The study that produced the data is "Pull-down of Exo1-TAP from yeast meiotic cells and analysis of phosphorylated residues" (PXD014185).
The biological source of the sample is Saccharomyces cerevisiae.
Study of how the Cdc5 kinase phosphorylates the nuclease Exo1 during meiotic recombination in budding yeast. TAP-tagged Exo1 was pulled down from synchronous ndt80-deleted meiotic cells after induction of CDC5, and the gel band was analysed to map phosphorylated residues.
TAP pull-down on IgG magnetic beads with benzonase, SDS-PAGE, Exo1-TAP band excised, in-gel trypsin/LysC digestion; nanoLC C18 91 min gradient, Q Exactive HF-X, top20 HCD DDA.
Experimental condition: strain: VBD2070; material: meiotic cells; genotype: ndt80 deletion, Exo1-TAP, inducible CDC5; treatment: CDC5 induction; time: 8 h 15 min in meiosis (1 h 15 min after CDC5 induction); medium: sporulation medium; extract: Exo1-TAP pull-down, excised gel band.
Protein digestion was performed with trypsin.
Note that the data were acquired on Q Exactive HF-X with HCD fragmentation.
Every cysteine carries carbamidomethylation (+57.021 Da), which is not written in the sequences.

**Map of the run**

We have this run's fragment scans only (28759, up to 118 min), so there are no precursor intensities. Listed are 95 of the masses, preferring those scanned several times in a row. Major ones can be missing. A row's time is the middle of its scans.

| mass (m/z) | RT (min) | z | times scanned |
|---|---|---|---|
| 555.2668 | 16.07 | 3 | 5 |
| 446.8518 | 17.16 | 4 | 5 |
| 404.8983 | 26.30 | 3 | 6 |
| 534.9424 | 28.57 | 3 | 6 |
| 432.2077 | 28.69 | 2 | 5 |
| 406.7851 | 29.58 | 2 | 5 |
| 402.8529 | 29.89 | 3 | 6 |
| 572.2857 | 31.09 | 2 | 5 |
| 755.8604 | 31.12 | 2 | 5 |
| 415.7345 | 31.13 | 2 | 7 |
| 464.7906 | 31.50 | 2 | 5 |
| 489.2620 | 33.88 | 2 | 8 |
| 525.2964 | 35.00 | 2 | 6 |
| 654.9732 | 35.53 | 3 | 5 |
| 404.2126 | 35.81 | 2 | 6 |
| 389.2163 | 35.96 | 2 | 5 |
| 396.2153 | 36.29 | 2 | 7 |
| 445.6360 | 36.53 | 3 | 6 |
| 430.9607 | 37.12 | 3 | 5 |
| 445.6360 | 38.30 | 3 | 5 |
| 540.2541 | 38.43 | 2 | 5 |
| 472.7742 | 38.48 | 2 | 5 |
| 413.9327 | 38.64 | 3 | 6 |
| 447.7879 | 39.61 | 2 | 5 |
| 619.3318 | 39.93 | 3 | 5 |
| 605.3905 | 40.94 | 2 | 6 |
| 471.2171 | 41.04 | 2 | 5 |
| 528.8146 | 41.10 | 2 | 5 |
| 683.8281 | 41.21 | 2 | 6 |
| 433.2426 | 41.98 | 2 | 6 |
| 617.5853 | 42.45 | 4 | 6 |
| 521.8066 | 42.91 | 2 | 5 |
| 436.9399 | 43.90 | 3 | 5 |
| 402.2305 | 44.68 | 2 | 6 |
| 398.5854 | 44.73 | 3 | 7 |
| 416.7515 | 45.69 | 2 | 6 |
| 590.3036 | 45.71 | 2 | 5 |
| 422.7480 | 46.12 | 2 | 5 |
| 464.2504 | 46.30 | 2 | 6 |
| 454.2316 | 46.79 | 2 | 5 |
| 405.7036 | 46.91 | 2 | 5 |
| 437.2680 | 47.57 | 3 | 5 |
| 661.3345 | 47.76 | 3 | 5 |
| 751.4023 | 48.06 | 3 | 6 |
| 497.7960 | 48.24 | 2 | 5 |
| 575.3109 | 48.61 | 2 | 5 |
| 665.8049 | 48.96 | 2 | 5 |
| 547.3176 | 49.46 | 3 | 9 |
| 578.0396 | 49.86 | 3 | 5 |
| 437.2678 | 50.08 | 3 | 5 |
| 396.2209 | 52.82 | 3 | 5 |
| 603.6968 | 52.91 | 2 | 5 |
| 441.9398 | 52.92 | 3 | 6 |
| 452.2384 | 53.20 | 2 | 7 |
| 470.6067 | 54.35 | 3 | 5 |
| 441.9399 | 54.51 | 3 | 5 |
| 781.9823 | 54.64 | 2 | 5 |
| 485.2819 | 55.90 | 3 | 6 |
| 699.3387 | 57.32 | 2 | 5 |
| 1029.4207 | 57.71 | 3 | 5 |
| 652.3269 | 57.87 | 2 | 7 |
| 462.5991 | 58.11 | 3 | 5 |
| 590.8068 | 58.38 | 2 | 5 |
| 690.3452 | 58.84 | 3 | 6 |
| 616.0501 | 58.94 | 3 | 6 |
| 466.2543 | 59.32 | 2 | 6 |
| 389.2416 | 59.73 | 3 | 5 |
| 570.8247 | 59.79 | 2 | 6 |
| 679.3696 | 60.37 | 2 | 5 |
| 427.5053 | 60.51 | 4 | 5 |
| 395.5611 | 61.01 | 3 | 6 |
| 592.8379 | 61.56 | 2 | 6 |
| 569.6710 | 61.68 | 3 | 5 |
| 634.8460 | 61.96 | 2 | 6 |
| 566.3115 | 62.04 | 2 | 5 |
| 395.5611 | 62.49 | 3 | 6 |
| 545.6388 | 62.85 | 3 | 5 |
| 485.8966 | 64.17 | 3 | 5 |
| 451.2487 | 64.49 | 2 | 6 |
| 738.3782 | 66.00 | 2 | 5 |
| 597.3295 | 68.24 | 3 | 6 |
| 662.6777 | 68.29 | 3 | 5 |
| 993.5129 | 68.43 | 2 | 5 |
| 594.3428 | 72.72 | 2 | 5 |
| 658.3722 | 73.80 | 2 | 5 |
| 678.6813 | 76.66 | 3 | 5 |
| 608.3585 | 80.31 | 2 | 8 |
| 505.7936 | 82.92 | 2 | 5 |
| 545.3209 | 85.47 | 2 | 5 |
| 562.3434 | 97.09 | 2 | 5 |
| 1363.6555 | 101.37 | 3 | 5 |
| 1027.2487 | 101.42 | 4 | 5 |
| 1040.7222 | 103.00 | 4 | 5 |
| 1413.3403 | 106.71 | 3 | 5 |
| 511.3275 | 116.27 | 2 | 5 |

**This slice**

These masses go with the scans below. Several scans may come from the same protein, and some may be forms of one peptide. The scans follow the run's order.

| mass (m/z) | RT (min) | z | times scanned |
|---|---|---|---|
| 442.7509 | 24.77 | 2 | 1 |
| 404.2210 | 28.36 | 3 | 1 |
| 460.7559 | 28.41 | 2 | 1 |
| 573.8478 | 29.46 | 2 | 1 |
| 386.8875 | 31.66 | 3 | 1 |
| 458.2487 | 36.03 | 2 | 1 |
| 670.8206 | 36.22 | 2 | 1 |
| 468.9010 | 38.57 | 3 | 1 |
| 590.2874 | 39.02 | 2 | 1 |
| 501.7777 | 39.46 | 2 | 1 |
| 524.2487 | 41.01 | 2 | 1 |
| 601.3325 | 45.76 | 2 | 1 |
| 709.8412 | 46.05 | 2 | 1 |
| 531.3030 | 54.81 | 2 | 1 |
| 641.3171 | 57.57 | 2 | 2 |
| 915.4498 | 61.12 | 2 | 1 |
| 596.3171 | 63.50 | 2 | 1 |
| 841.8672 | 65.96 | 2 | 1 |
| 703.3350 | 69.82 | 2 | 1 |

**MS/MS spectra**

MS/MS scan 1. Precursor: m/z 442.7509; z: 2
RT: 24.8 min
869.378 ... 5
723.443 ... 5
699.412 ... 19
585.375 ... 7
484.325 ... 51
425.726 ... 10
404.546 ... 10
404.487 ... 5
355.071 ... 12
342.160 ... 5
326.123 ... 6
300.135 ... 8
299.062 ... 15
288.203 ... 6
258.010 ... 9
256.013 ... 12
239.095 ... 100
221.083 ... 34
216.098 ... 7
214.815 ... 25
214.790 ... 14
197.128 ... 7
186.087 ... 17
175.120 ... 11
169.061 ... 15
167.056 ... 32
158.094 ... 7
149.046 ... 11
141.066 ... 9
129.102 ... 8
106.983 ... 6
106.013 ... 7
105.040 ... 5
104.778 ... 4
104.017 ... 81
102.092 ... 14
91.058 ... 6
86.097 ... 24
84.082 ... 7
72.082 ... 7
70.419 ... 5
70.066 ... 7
What each peak is: 175.120 y1; 288.203 y2; 484.325 y4; 585.375 y5; 699.412 y6; 186.087 b2; 300.135 b3; 169.061 b2-NH3; 158.094 a2; 70.066 immonium P; 72.082 immonium V; 86.097 immonium L/I
Candidate peptides:
* ANNTPVIR (confidence 98%)

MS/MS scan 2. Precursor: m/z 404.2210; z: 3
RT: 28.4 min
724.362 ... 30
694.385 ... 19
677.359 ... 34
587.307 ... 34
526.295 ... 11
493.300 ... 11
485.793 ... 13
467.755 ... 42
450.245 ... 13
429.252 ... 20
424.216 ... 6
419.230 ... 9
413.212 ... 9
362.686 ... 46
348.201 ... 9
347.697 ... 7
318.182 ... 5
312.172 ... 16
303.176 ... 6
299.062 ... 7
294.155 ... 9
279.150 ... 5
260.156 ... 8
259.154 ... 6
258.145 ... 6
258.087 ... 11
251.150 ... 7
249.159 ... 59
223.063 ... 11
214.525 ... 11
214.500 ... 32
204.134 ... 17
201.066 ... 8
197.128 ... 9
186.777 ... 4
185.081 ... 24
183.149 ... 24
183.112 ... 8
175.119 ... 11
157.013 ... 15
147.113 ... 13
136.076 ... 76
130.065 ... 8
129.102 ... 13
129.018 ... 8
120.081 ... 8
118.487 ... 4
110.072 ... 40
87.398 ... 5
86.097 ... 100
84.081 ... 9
What each peak is: 175.119 y1; 303.176 y2; 450.245 y3; 587.307 y4; 294.155 y4++; 724.362 y5; 362.686 y5++; 419.230 y6++; 467.755 y7++; 312.172 y7+++; 249.159 a2; 251.150 internal-IH; 348.201 internal-PIH; 86.097 immonium L/I; 110.072 immonium H; 120.081 immonium F; 136.076 immonium Y
Candidate peptides:
* YIPIHHFQR (confidence 99%)

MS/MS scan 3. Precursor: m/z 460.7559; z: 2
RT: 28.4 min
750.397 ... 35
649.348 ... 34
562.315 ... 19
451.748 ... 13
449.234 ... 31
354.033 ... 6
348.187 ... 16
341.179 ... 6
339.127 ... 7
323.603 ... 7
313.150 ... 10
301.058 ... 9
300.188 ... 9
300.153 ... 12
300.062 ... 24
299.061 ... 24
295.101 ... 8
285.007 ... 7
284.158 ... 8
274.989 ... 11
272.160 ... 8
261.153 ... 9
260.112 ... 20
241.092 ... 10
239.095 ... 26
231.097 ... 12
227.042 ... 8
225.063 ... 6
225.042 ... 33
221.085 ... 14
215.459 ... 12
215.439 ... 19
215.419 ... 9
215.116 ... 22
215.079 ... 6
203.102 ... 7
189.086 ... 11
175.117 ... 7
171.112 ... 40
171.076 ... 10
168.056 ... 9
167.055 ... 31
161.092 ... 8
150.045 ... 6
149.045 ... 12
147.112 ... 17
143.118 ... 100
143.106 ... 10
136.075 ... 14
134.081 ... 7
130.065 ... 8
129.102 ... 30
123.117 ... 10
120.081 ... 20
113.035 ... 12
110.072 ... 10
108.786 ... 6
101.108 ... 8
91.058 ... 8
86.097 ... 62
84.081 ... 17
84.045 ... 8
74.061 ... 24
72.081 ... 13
What each peak is: 147.112 y1; 261.153 y2; 348.187 y3; 449.234 y4; 562.315 y5; 649.348 y6; 750.397 y7; 171.112 b2; 272.160 b3; 129.102 y1-H2O; 341.179 b4-H2O; 143.118 a2; 451.748 p-H2O++; 74.061 immonium T; 84.081 immonium K-NH3; 86.097 immonium L/I; 101.108 immonium K
Candidate peptides:
* GLTSITSNK (confidence 99%)

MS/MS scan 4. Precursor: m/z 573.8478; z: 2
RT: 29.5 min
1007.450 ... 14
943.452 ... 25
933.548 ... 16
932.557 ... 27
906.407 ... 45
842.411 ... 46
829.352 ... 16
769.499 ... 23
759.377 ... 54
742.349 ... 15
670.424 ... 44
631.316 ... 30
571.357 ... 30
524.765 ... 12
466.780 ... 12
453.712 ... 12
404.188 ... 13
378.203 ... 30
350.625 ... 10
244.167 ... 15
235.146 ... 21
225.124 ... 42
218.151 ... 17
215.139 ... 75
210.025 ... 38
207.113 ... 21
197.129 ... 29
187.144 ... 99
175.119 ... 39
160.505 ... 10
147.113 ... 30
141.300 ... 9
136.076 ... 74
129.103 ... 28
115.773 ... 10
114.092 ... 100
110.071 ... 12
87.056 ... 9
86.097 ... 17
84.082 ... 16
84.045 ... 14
What each peak is: 147.113 y1; 244.167 y2; 571.357 y5; 670.424 y6; 769.499 y7; 932.557 y8; 466.780 y8++; 215.139 b2; 378.203 b3; 129.103 y1-H2O; 197.129 b2-H2O; 187.144 a2; 84.045 immonium Q-NH3; 84.082 immonium K-NH3; 86.097 immonium L/I; 136.076 immonium Y
Candidate peptides:
* TLYVVAQKPK (confidence 99%)

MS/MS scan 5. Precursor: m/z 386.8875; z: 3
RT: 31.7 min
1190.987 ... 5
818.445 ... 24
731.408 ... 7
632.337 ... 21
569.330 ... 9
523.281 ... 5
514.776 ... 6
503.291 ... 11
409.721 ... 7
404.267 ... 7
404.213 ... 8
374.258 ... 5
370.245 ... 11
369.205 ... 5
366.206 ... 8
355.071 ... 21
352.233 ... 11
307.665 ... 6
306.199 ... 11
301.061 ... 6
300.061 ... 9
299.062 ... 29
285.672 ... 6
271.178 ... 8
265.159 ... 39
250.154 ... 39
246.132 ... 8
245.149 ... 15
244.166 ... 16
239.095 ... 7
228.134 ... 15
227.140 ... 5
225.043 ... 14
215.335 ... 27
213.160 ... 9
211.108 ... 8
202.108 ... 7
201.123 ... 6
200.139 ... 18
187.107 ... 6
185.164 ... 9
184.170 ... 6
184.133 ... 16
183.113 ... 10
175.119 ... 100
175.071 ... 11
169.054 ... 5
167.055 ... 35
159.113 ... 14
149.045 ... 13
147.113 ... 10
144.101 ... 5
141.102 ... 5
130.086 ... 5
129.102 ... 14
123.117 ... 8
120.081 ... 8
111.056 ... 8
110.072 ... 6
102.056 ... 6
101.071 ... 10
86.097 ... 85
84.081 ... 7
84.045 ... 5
What each peak is: 175.119 y1; 374.258 y3; 503.291 y4; 632.337 y5; 731.408 y6; 366.206 y6++; 818.445 y7; 409.721 y7++; 523.281 y9++; 228.134 b2; 307.665 y5-H2O++; 514.776 y9-NH3++; 211.108 b2-NH3; 200.139 a2; 84.045 immonium E-H2O; 84.081 immonium K-NH3; 86.097 immonium L/I; 102.056 immonium E
Candidate peptides:
* LNISVEEAKR (confidence 99%)

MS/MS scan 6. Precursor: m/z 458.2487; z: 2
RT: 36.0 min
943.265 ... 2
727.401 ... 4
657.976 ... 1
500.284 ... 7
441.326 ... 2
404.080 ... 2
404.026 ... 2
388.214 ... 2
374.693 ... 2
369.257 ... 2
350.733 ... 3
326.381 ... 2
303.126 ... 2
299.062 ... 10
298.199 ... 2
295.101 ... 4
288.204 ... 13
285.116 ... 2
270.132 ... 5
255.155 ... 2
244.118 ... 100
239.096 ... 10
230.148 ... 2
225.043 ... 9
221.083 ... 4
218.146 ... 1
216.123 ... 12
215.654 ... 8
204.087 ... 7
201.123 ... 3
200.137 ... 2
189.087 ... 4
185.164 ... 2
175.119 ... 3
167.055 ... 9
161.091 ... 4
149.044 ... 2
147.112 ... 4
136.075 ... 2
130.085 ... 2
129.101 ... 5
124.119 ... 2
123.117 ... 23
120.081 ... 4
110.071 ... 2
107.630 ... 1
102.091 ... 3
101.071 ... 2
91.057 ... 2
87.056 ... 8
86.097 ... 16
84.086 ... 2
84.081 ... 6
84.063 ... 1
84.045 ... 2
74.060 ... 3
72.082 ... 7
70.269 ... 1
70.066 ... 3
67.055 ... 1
What each peak is: 175.119 y1; 288.204 y2; 500.284 y4; 727.401 y6; 189.087 b2; 303.126 b3; 285.116 b3-H2O; 74.060 a1; 161.091 a2; 70.066 immonium P; 86.097 immonium L/I; 87.056 immonium N
Candidate peptides:
* TSNIPDIR (confidence 95%)

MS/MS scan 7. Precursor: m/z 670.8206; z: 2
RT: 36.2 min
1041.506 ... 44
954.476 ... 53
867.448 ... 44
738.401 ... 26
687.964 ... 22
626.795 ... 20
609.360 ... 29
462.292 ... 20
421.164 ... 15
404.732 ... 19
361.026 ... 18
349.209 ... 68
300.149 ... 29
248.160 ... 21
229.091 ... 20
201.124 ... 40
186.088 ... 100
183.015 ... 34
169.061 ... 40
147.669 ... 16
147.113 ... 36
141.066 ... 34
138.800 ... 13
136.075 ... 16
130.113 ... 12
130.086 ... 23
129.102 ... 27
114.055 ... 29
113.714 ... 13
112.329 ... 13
What each peak is: 147.113 y1; 248.160 y2; 349.209 y3; 462.292 y4; 609.360 y5; 738.401 y6; 867.448 y7; 954.476 y8; 1041.506 y9; 186.088 b2; 129.102 y1-H2O; 130.086 y1-NH3; 626.795 y11-NH3++; 169.061 b2-NH3; 229.091 internal-NN
Candidate peptides:
* ANNSSEEFLTTK (confidence 99%)

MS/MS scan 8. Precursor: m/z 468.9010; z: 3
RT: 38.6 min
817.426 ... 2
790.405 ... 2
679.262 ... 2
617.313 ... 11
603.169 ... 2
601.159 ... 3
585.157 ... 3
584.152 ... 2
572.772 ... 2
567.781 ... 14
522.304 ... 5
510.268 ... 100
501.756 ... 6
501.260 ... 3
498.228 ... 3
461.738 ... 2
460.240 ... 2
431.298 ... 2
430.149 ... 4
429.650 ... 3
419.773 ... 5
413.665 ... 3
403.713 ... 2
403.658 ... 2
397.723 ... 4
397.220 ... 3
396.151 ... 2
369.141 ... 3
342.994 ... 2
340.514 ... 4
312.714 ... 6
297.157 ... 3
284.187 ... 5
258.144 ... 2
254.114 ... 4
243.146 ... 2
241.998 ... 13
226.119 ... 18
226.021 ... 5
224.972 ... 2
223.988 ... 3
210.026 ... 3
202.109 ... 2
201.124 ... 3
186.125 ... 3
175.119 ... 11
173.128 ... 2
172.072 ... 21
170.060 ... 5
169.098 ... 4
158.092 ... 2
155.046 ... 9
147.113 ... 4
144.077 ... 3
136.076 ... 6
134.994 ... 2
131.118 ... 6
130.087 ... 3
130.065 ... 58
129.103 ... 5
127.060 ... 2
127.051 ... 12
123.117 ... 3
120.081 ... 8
What each peak is: 175.119 y1; 522.304 y4; 397.220 y6++; 461.738 y7++; 510.268 y8++; 567.781 y9++; 617.313 y10++; 172.072 b2; 158.092 y1-NH3; 501.260 y8-H2O++; 501.756 y8-NH3++; 155.046 b2-NH3; 254.114 b3-NH3; 369.141 b4-NH3; 144.077 a2; 243.146 a3; 173.128 internal-TV-CO; 201.124 internal-TV; 498.228 internal-DPER; 120.081 immonium F
Candidate peptides:
* GNVDPERDFTVR (confidence 99%)

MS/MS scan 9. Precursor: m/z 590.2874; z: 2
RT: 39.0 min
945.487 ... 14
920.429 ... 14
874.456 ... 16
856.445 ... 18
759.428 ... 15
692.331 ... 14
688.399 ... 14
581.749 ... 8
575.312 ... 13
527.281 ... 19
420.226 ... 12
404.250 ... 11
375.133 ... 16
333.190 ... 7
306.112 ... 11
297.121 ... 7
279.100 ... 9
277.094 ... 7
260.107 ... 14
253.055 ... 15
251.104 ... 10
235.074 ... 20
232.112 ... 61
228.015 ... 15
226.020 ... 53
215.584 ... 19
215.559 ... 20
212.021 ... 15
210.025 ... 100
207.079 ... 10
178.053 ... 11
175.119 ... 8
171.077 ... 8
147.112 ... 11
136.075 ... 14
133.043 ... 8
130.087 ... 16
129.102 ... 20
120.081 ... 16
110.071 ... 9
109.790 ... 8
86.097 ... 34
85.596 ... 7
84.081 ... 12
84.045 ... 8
What each peak is: 175.119 y1; 333.190 y3; 575.312 y5; 688.399 y6; 759.428 y7; 874.456 y8; 945.487 y9; 235.074 b2; 306.112 b3; 856.445 y8-H2O; 171.077 b2-CH4SO; 207.079 a2; 84.045 immonium E-H2O; 86.097 immonium L/I
Candidate peptides:
* M[+15.9949]SADAIEIASR (confidence 99%)

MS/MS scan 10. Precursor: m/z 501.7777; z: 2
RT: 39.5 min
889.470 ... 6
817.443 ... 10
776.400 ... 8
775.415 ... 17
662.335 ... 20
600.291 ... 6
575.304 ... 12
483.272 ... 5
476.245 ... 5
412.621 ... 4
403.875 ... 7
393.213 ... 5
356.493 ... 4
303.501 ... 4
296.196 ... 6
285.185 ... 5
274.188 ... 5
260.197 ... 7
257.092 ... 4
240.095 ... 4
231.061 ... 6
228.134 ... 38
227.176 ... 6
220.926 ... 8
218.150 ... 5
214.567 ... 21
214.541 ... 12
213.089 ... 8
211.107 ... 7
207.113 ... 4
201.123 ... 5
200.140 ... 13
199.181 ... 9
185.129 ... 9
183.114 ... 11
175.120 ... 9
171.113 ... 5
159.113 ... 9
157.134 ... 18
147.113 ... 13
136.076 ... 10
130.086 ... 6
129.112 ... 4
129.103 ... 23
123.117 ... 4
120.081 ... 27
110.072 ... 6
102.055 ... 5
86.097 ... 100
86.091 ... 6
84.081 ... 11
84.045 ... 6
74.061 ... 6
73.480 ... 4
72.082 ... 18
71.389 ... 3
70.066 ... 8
Relative to scan 5, the neutral mass is about 156.10 Da lighter. The peaks in common include scan 5's b2. Moved by the same mass: scan 5's y6 to 575.304 (y5 here), y7 to 662.335 (y6 here).
What each peak is: 147.113 y1; 218.150 y2; 575.304 y5; 662.335 y6; 775.415 y7; 889.470 y8; 228.134 b2; 129.103 y1-H2O; 130.086 y1-NH3; 201.123 y2-NH3; 211.107 b2-NH3; 200.140 a2; 72.082 immonium V; 84.045 immonium E-H2O; 84.081 immonium K-NH3; 86.097 immonium L/I; 102.055 immonium E
Candidate peptides:
* LNISVEEAK (confidence 95%)

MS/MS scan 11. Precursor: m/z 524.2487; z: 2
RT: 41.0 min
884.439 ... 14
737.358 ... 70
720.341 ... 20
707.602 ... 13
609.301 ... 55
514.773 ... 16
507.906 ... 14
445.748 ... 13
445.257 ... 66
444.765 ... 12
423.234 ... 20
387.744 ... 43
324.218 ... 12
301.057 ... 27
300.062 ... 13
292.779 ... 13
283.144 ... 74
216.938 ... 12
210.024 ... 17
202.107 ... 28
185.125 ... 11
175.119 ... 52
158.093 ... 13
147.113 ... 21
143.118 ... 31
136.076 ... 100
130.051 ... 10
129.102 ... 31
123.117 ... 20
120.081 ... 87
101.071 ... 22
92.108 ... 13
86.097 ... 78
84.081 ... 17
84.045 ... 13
What each peak is: 175.119 y1; 423.234 y3; 609.301 y5; 737.358 y6; 158.093 y1-NH3; 283.144 a2; 84.045 immonium E-H2O; 101.071 immonium Q; 120.081 immonium F; 136.076 immonium Y
Candidate peptides:
* YFQGEFTR (confidence 98%)

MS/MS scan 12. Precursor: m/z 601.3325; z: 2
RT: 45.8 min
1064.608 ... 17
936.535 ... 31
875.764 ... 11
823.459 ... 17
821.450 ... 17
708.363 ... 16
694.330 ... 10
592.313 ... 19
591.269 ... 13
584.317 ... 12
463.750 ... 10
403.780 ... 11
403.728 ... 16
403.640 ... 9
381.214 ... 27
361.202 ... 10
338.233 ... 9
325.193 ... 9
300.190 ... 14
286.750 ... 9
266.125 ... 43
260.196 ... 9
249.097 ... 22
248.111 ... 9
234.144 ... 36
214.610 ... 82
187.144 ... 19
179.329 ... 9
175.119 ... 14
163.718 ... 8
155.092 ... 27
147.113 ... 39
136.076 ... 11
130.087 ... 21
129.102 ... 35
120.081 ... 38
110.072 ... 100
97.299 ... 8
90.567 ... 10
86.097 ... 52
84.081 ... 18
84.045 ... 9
What each peak is: 147.113 y1; 234.144 y2; 381.214 y3; 823.459 y7; 936.535 y8; 1064.608 y9; 266.125 b2; 708.363 b6; 821.450 b7; 129.102 y1-H2O; 130.087 y1-NH3; 248.111 b2-H2O; 249.097 b2-NH3; 361.202 b3-H2O; 84.045 immonium E-H2O; 84.081 immonium K-NH3; 86.097 immonium L/I; 110.072 immonium H; 120.081 immonium F
Candidate peptides:
* HQIVETIFSK (confidence 99%)

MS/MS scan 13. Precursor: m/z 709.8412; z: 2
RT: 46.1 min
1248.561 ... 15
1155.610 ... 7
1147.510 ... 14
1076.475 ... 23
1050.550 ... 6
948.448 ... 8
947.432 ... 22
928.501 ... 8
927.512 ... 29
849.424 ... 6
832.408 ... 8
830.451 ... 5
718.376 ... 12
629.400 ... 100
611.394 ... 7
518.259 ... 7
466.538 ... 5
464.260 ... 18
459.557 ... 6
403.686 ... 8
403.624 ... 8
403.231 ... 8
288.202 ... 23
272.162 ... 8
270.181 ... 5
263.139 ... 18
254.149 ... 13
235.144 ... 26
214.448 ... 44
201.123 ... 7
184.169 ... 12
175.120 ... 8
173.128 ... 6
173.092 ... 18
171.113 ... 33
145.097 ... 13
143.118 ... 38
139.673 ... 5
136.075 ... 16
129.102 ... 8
What each peak is: 175.120 y1; 288.202 y2; 403.231 y3; 518.259 y4; 718.376 y6; 832.408 y7; 947.432 y8; 1076.475 y9; 1147.510 y10; 1248.561 y11; 171.113 b2; 272.162 b3; 254.149 b3-H2O; 143.118 a2
Candidate peptides:
* AVTAEDNSLDDLR (confidence 99%)

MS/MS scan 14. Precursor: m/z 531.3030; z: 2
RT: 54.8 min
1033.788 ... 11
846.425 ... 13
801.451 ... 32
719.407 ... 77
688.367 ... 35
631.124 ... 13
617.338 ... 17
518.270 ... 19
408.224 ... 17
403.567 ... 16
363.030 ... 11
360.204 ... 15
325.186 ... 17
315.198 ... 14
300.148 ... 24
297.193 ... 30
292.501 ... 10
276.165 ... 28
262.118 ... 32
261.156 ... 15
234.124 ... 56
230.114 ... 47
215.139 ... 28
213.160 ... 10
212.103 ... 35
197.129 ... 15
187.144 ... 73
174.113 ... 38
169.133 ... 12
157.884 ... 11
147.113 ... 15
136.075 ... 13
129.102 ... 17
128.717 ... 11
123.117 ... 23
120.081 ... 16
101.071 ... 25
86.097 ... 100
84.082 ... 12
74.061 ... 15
What each peak is: 147.113 y1; 261.156 y2; 408.224 y3; 719.407 y6; 360.204 y6++; 230.114 b3; 801.451 b8; 129.102 y1-H2O; 212.103 b3-H2O; 325.186 b4-H2O; 101.071 a2; 187.144 internal-TI-CO; 197.129 internal-TI-H2O; 215.139 internal-TI; 234.124 internal-FN-CO; 262.118 internal-FN; 74.061 immonium T; 84.082 immonium K-NH3; 86.097 immonium L/I; 120.081 immonium F
Candidate peptides:
* GATIPLTFNK (confidence 98%)

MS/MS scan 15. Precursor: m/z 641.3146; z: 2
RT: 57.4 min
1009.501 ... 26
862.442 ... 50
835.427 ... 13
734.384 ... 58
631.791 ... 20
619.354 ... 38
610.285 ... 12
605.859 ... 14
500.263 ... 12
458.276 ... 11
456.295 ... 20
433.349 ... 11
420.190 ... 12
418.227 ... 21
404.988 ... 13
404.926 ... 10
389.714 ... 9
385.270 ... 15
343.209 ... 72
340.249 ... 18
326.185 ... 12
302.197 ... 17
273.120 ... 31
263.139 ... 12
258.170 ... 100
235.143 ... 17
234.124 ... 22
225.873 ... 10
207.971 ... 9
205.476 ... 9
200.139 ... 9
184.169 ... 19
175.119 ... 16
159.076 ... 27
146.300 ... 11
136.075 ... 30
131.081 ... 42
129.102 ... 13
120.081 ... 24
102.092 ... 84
What each peak is: 175.119 y1; 343.209 y3; 456.295 y4; 619.354 y5; 734.384 y6; 862.442 y7; 159.076 b2; 273.120 b3; 420.190 b4; 326.185 y3-NH3; 131.081 a2; 120.081 immonium F; 136.075 immonium Y
Candidate peptides:
* SANFQDYLPAR (confidence 99%)

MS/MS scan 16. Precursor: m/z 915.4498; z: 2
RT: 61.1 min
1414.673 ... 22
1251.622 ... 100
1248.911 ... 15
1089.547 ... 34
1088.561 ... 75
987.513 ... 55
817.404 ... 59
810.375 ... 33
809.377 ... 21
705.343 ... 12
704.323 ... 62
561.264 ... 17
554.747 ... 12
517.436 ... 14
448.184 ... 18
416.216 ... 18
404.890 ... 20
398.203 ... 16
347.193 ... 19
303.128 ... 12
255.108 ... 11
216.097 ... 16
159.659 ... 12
What each peak is: 347.193 y3; 704.323 y7; 817.404 y8; 987.513 y10; 1088.561 y11; 1251.622 y12; 1414.673 y13; 416.216 b4; 398.203 b4-H2O; 561.264 b5-H2O; 216.097 internal-NT; 303.128 internal-SNT
Candidate peptides:
* ISNTYYTGILGNADAEK (confidence 90%)

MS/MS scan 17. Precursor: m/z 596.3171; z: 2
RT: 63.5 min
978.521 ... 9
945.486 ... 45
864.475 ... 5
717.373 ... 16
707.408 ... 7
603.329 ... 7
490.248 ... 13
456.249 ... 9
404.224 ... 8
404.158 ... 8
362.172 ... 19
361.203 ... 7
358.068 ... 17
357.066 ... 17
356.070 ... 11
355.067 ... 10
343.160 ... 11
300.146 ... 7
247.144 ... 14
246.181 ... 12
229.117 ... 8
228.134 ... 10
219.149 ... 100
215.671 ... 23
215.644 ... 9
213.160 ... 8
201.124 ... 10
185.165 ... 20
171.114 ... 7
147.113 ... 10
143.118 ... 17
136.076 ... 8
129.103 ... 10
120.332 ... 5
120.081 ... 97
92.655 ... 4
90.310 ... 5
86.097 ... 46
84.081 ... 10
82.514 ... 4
What each peak is: 147.113 y1; 246.181 y2; 361.203 y3; 490.248 y4; 603.329 y5; 717.373 y6; 945.486 y8; 247.144 b2; 362.172 b3; 129.103 y1-H2O; 219.149 a2; 201.124 internal-DI-CO; 228.134 internal-IN; 229.117 internal-DI; 343.160 internal-DIN; 84.081 immonium K-NH3; 86.097 immonium L/I; 120.081 immonium F
Candidate peptides:
* FVDINIEDVK (confidence 99%)

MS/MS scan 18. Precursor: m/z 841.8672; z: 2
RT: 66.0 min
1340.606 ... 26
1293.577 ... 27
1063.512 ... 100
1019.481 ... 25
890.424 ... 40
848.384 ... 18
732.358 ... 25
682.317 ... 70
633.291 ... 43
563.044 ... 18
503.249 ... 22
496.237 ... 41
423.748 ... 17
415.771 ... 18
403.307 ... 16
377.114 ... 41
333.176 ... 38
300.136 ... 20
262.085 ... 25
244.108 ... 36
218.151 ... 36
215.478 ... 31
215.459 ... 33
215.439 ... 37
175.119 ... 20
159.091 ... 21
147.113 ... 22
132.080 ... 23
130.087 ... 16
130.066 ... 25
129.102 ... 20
What each peak is: 147.113 y1; 218.151 y2; 333.176 y3; 496.237 y4; 682.317 y5; 1063.512 y9; 244.108 b2; 129.102 y1-H2O; 130.087 y1-NH3; 262.085 internal-M[+15.9949]N; 377.114 internal-M[+15.9949]ND; 159.091 immonium W
Candidate peptides:
* GWM[+15.9949]NDPNGLWYDAK (confidence 99%)

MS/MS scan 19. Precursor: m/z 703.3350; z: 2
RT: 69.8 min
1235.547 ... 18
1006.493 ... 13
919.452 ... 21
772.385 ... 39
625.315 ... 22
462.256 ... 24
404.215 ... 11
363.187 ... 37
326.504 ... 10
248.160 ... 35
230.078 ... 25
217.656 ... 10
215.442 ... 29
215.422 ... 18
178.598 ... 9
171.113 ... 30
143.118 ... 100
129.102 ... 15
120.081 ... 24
What each peak is: 248.160 y2; 363.187 y3; 462.256 y4; 625.315 y5; 772.385 y6; 919.452 y7; 1006.493 y8; 1235.547 y10; 171.113 b2; 129.102 y1-H2O; 143.118 a2; 230.078 internal-ND; 120.081 immonium F
Candidate peptides:
* GLNDSFFYVDTK (confidence 99%)

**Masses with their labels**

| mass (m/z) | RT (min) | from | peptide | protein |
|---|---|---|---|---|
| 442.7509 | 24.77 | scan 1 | ANNTPVIR | ORC1 |
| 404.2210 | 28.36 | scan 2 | YIPIHHFQR | a variant or close relative of VPS35 |
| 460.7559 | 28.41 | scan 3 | GLTSITSNK | YBR225W |
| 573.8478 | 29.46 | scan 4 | TLYVVAQKPK | YBR225W |
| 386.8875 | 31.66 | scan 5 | LNISVEEAKR | ORC1 |
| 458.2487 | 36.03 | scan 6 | TSNIPDIR | VPS34 |
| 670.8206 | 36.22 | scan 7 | ANNSSEEFLTTK | YBR225W |
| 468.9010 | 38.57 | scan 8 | GNVDPERDFTVR | ORC1 |
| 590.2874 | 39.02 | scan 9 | M[+15.9949]SADAIEIASR | ORC1 |
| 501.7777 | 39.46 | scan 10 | LNISVEEAK | ORC1 |
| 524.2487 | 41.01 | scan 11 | YFQGEFTR | VPS34 |
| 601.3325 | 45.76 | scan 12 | HQIVETIFSK | ORC1 |
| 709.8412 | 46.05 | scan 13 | AVTAEDNSLDDLR | NMD5 |
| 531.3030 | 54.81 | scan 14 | GATIPLTFNK | ALD2 |
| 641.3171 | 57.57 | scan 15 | SANFQDYLPAR | ORC1 |
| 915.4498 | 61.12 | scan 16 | ISNTYYTGILGNADAEK | YBR225W |
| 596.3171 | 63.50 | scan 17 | FVDINIEDVK | ORC1 |
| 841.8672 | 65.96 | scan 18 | GWM[+15.9949]NDPNGLWYDAK | a variant or close relative of SUC2 |
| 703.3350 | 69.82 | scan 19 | GLNDSFFYVDTK | ORC1 |

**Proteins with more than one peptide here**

- Scans 1, 5, 8, 9, 10, 12, 15, 17 and 19: 9 peptides of Origin recognition complex subunit 1 (ORC1, P54784). These scans cover residues 163-174, 184-193, 351-358, 416-425, 442-452, 642-653, 684-694 and 894-903 of its 914 residues.
- Scans 3, 4, 7 and 16: 4 peptides of Uncharacterized protein YBR225W (YBR225W, P38321). These scans cover residues 17-25, 748-776 and 886-895 of its 900 residues.
- Scans 6 and 11: 2 peptides of Phosphatidylinositol 3-kinase VPS34 (VPS34, P22543). These scans cover residues 169-176 and 813-820 of its 875 residues.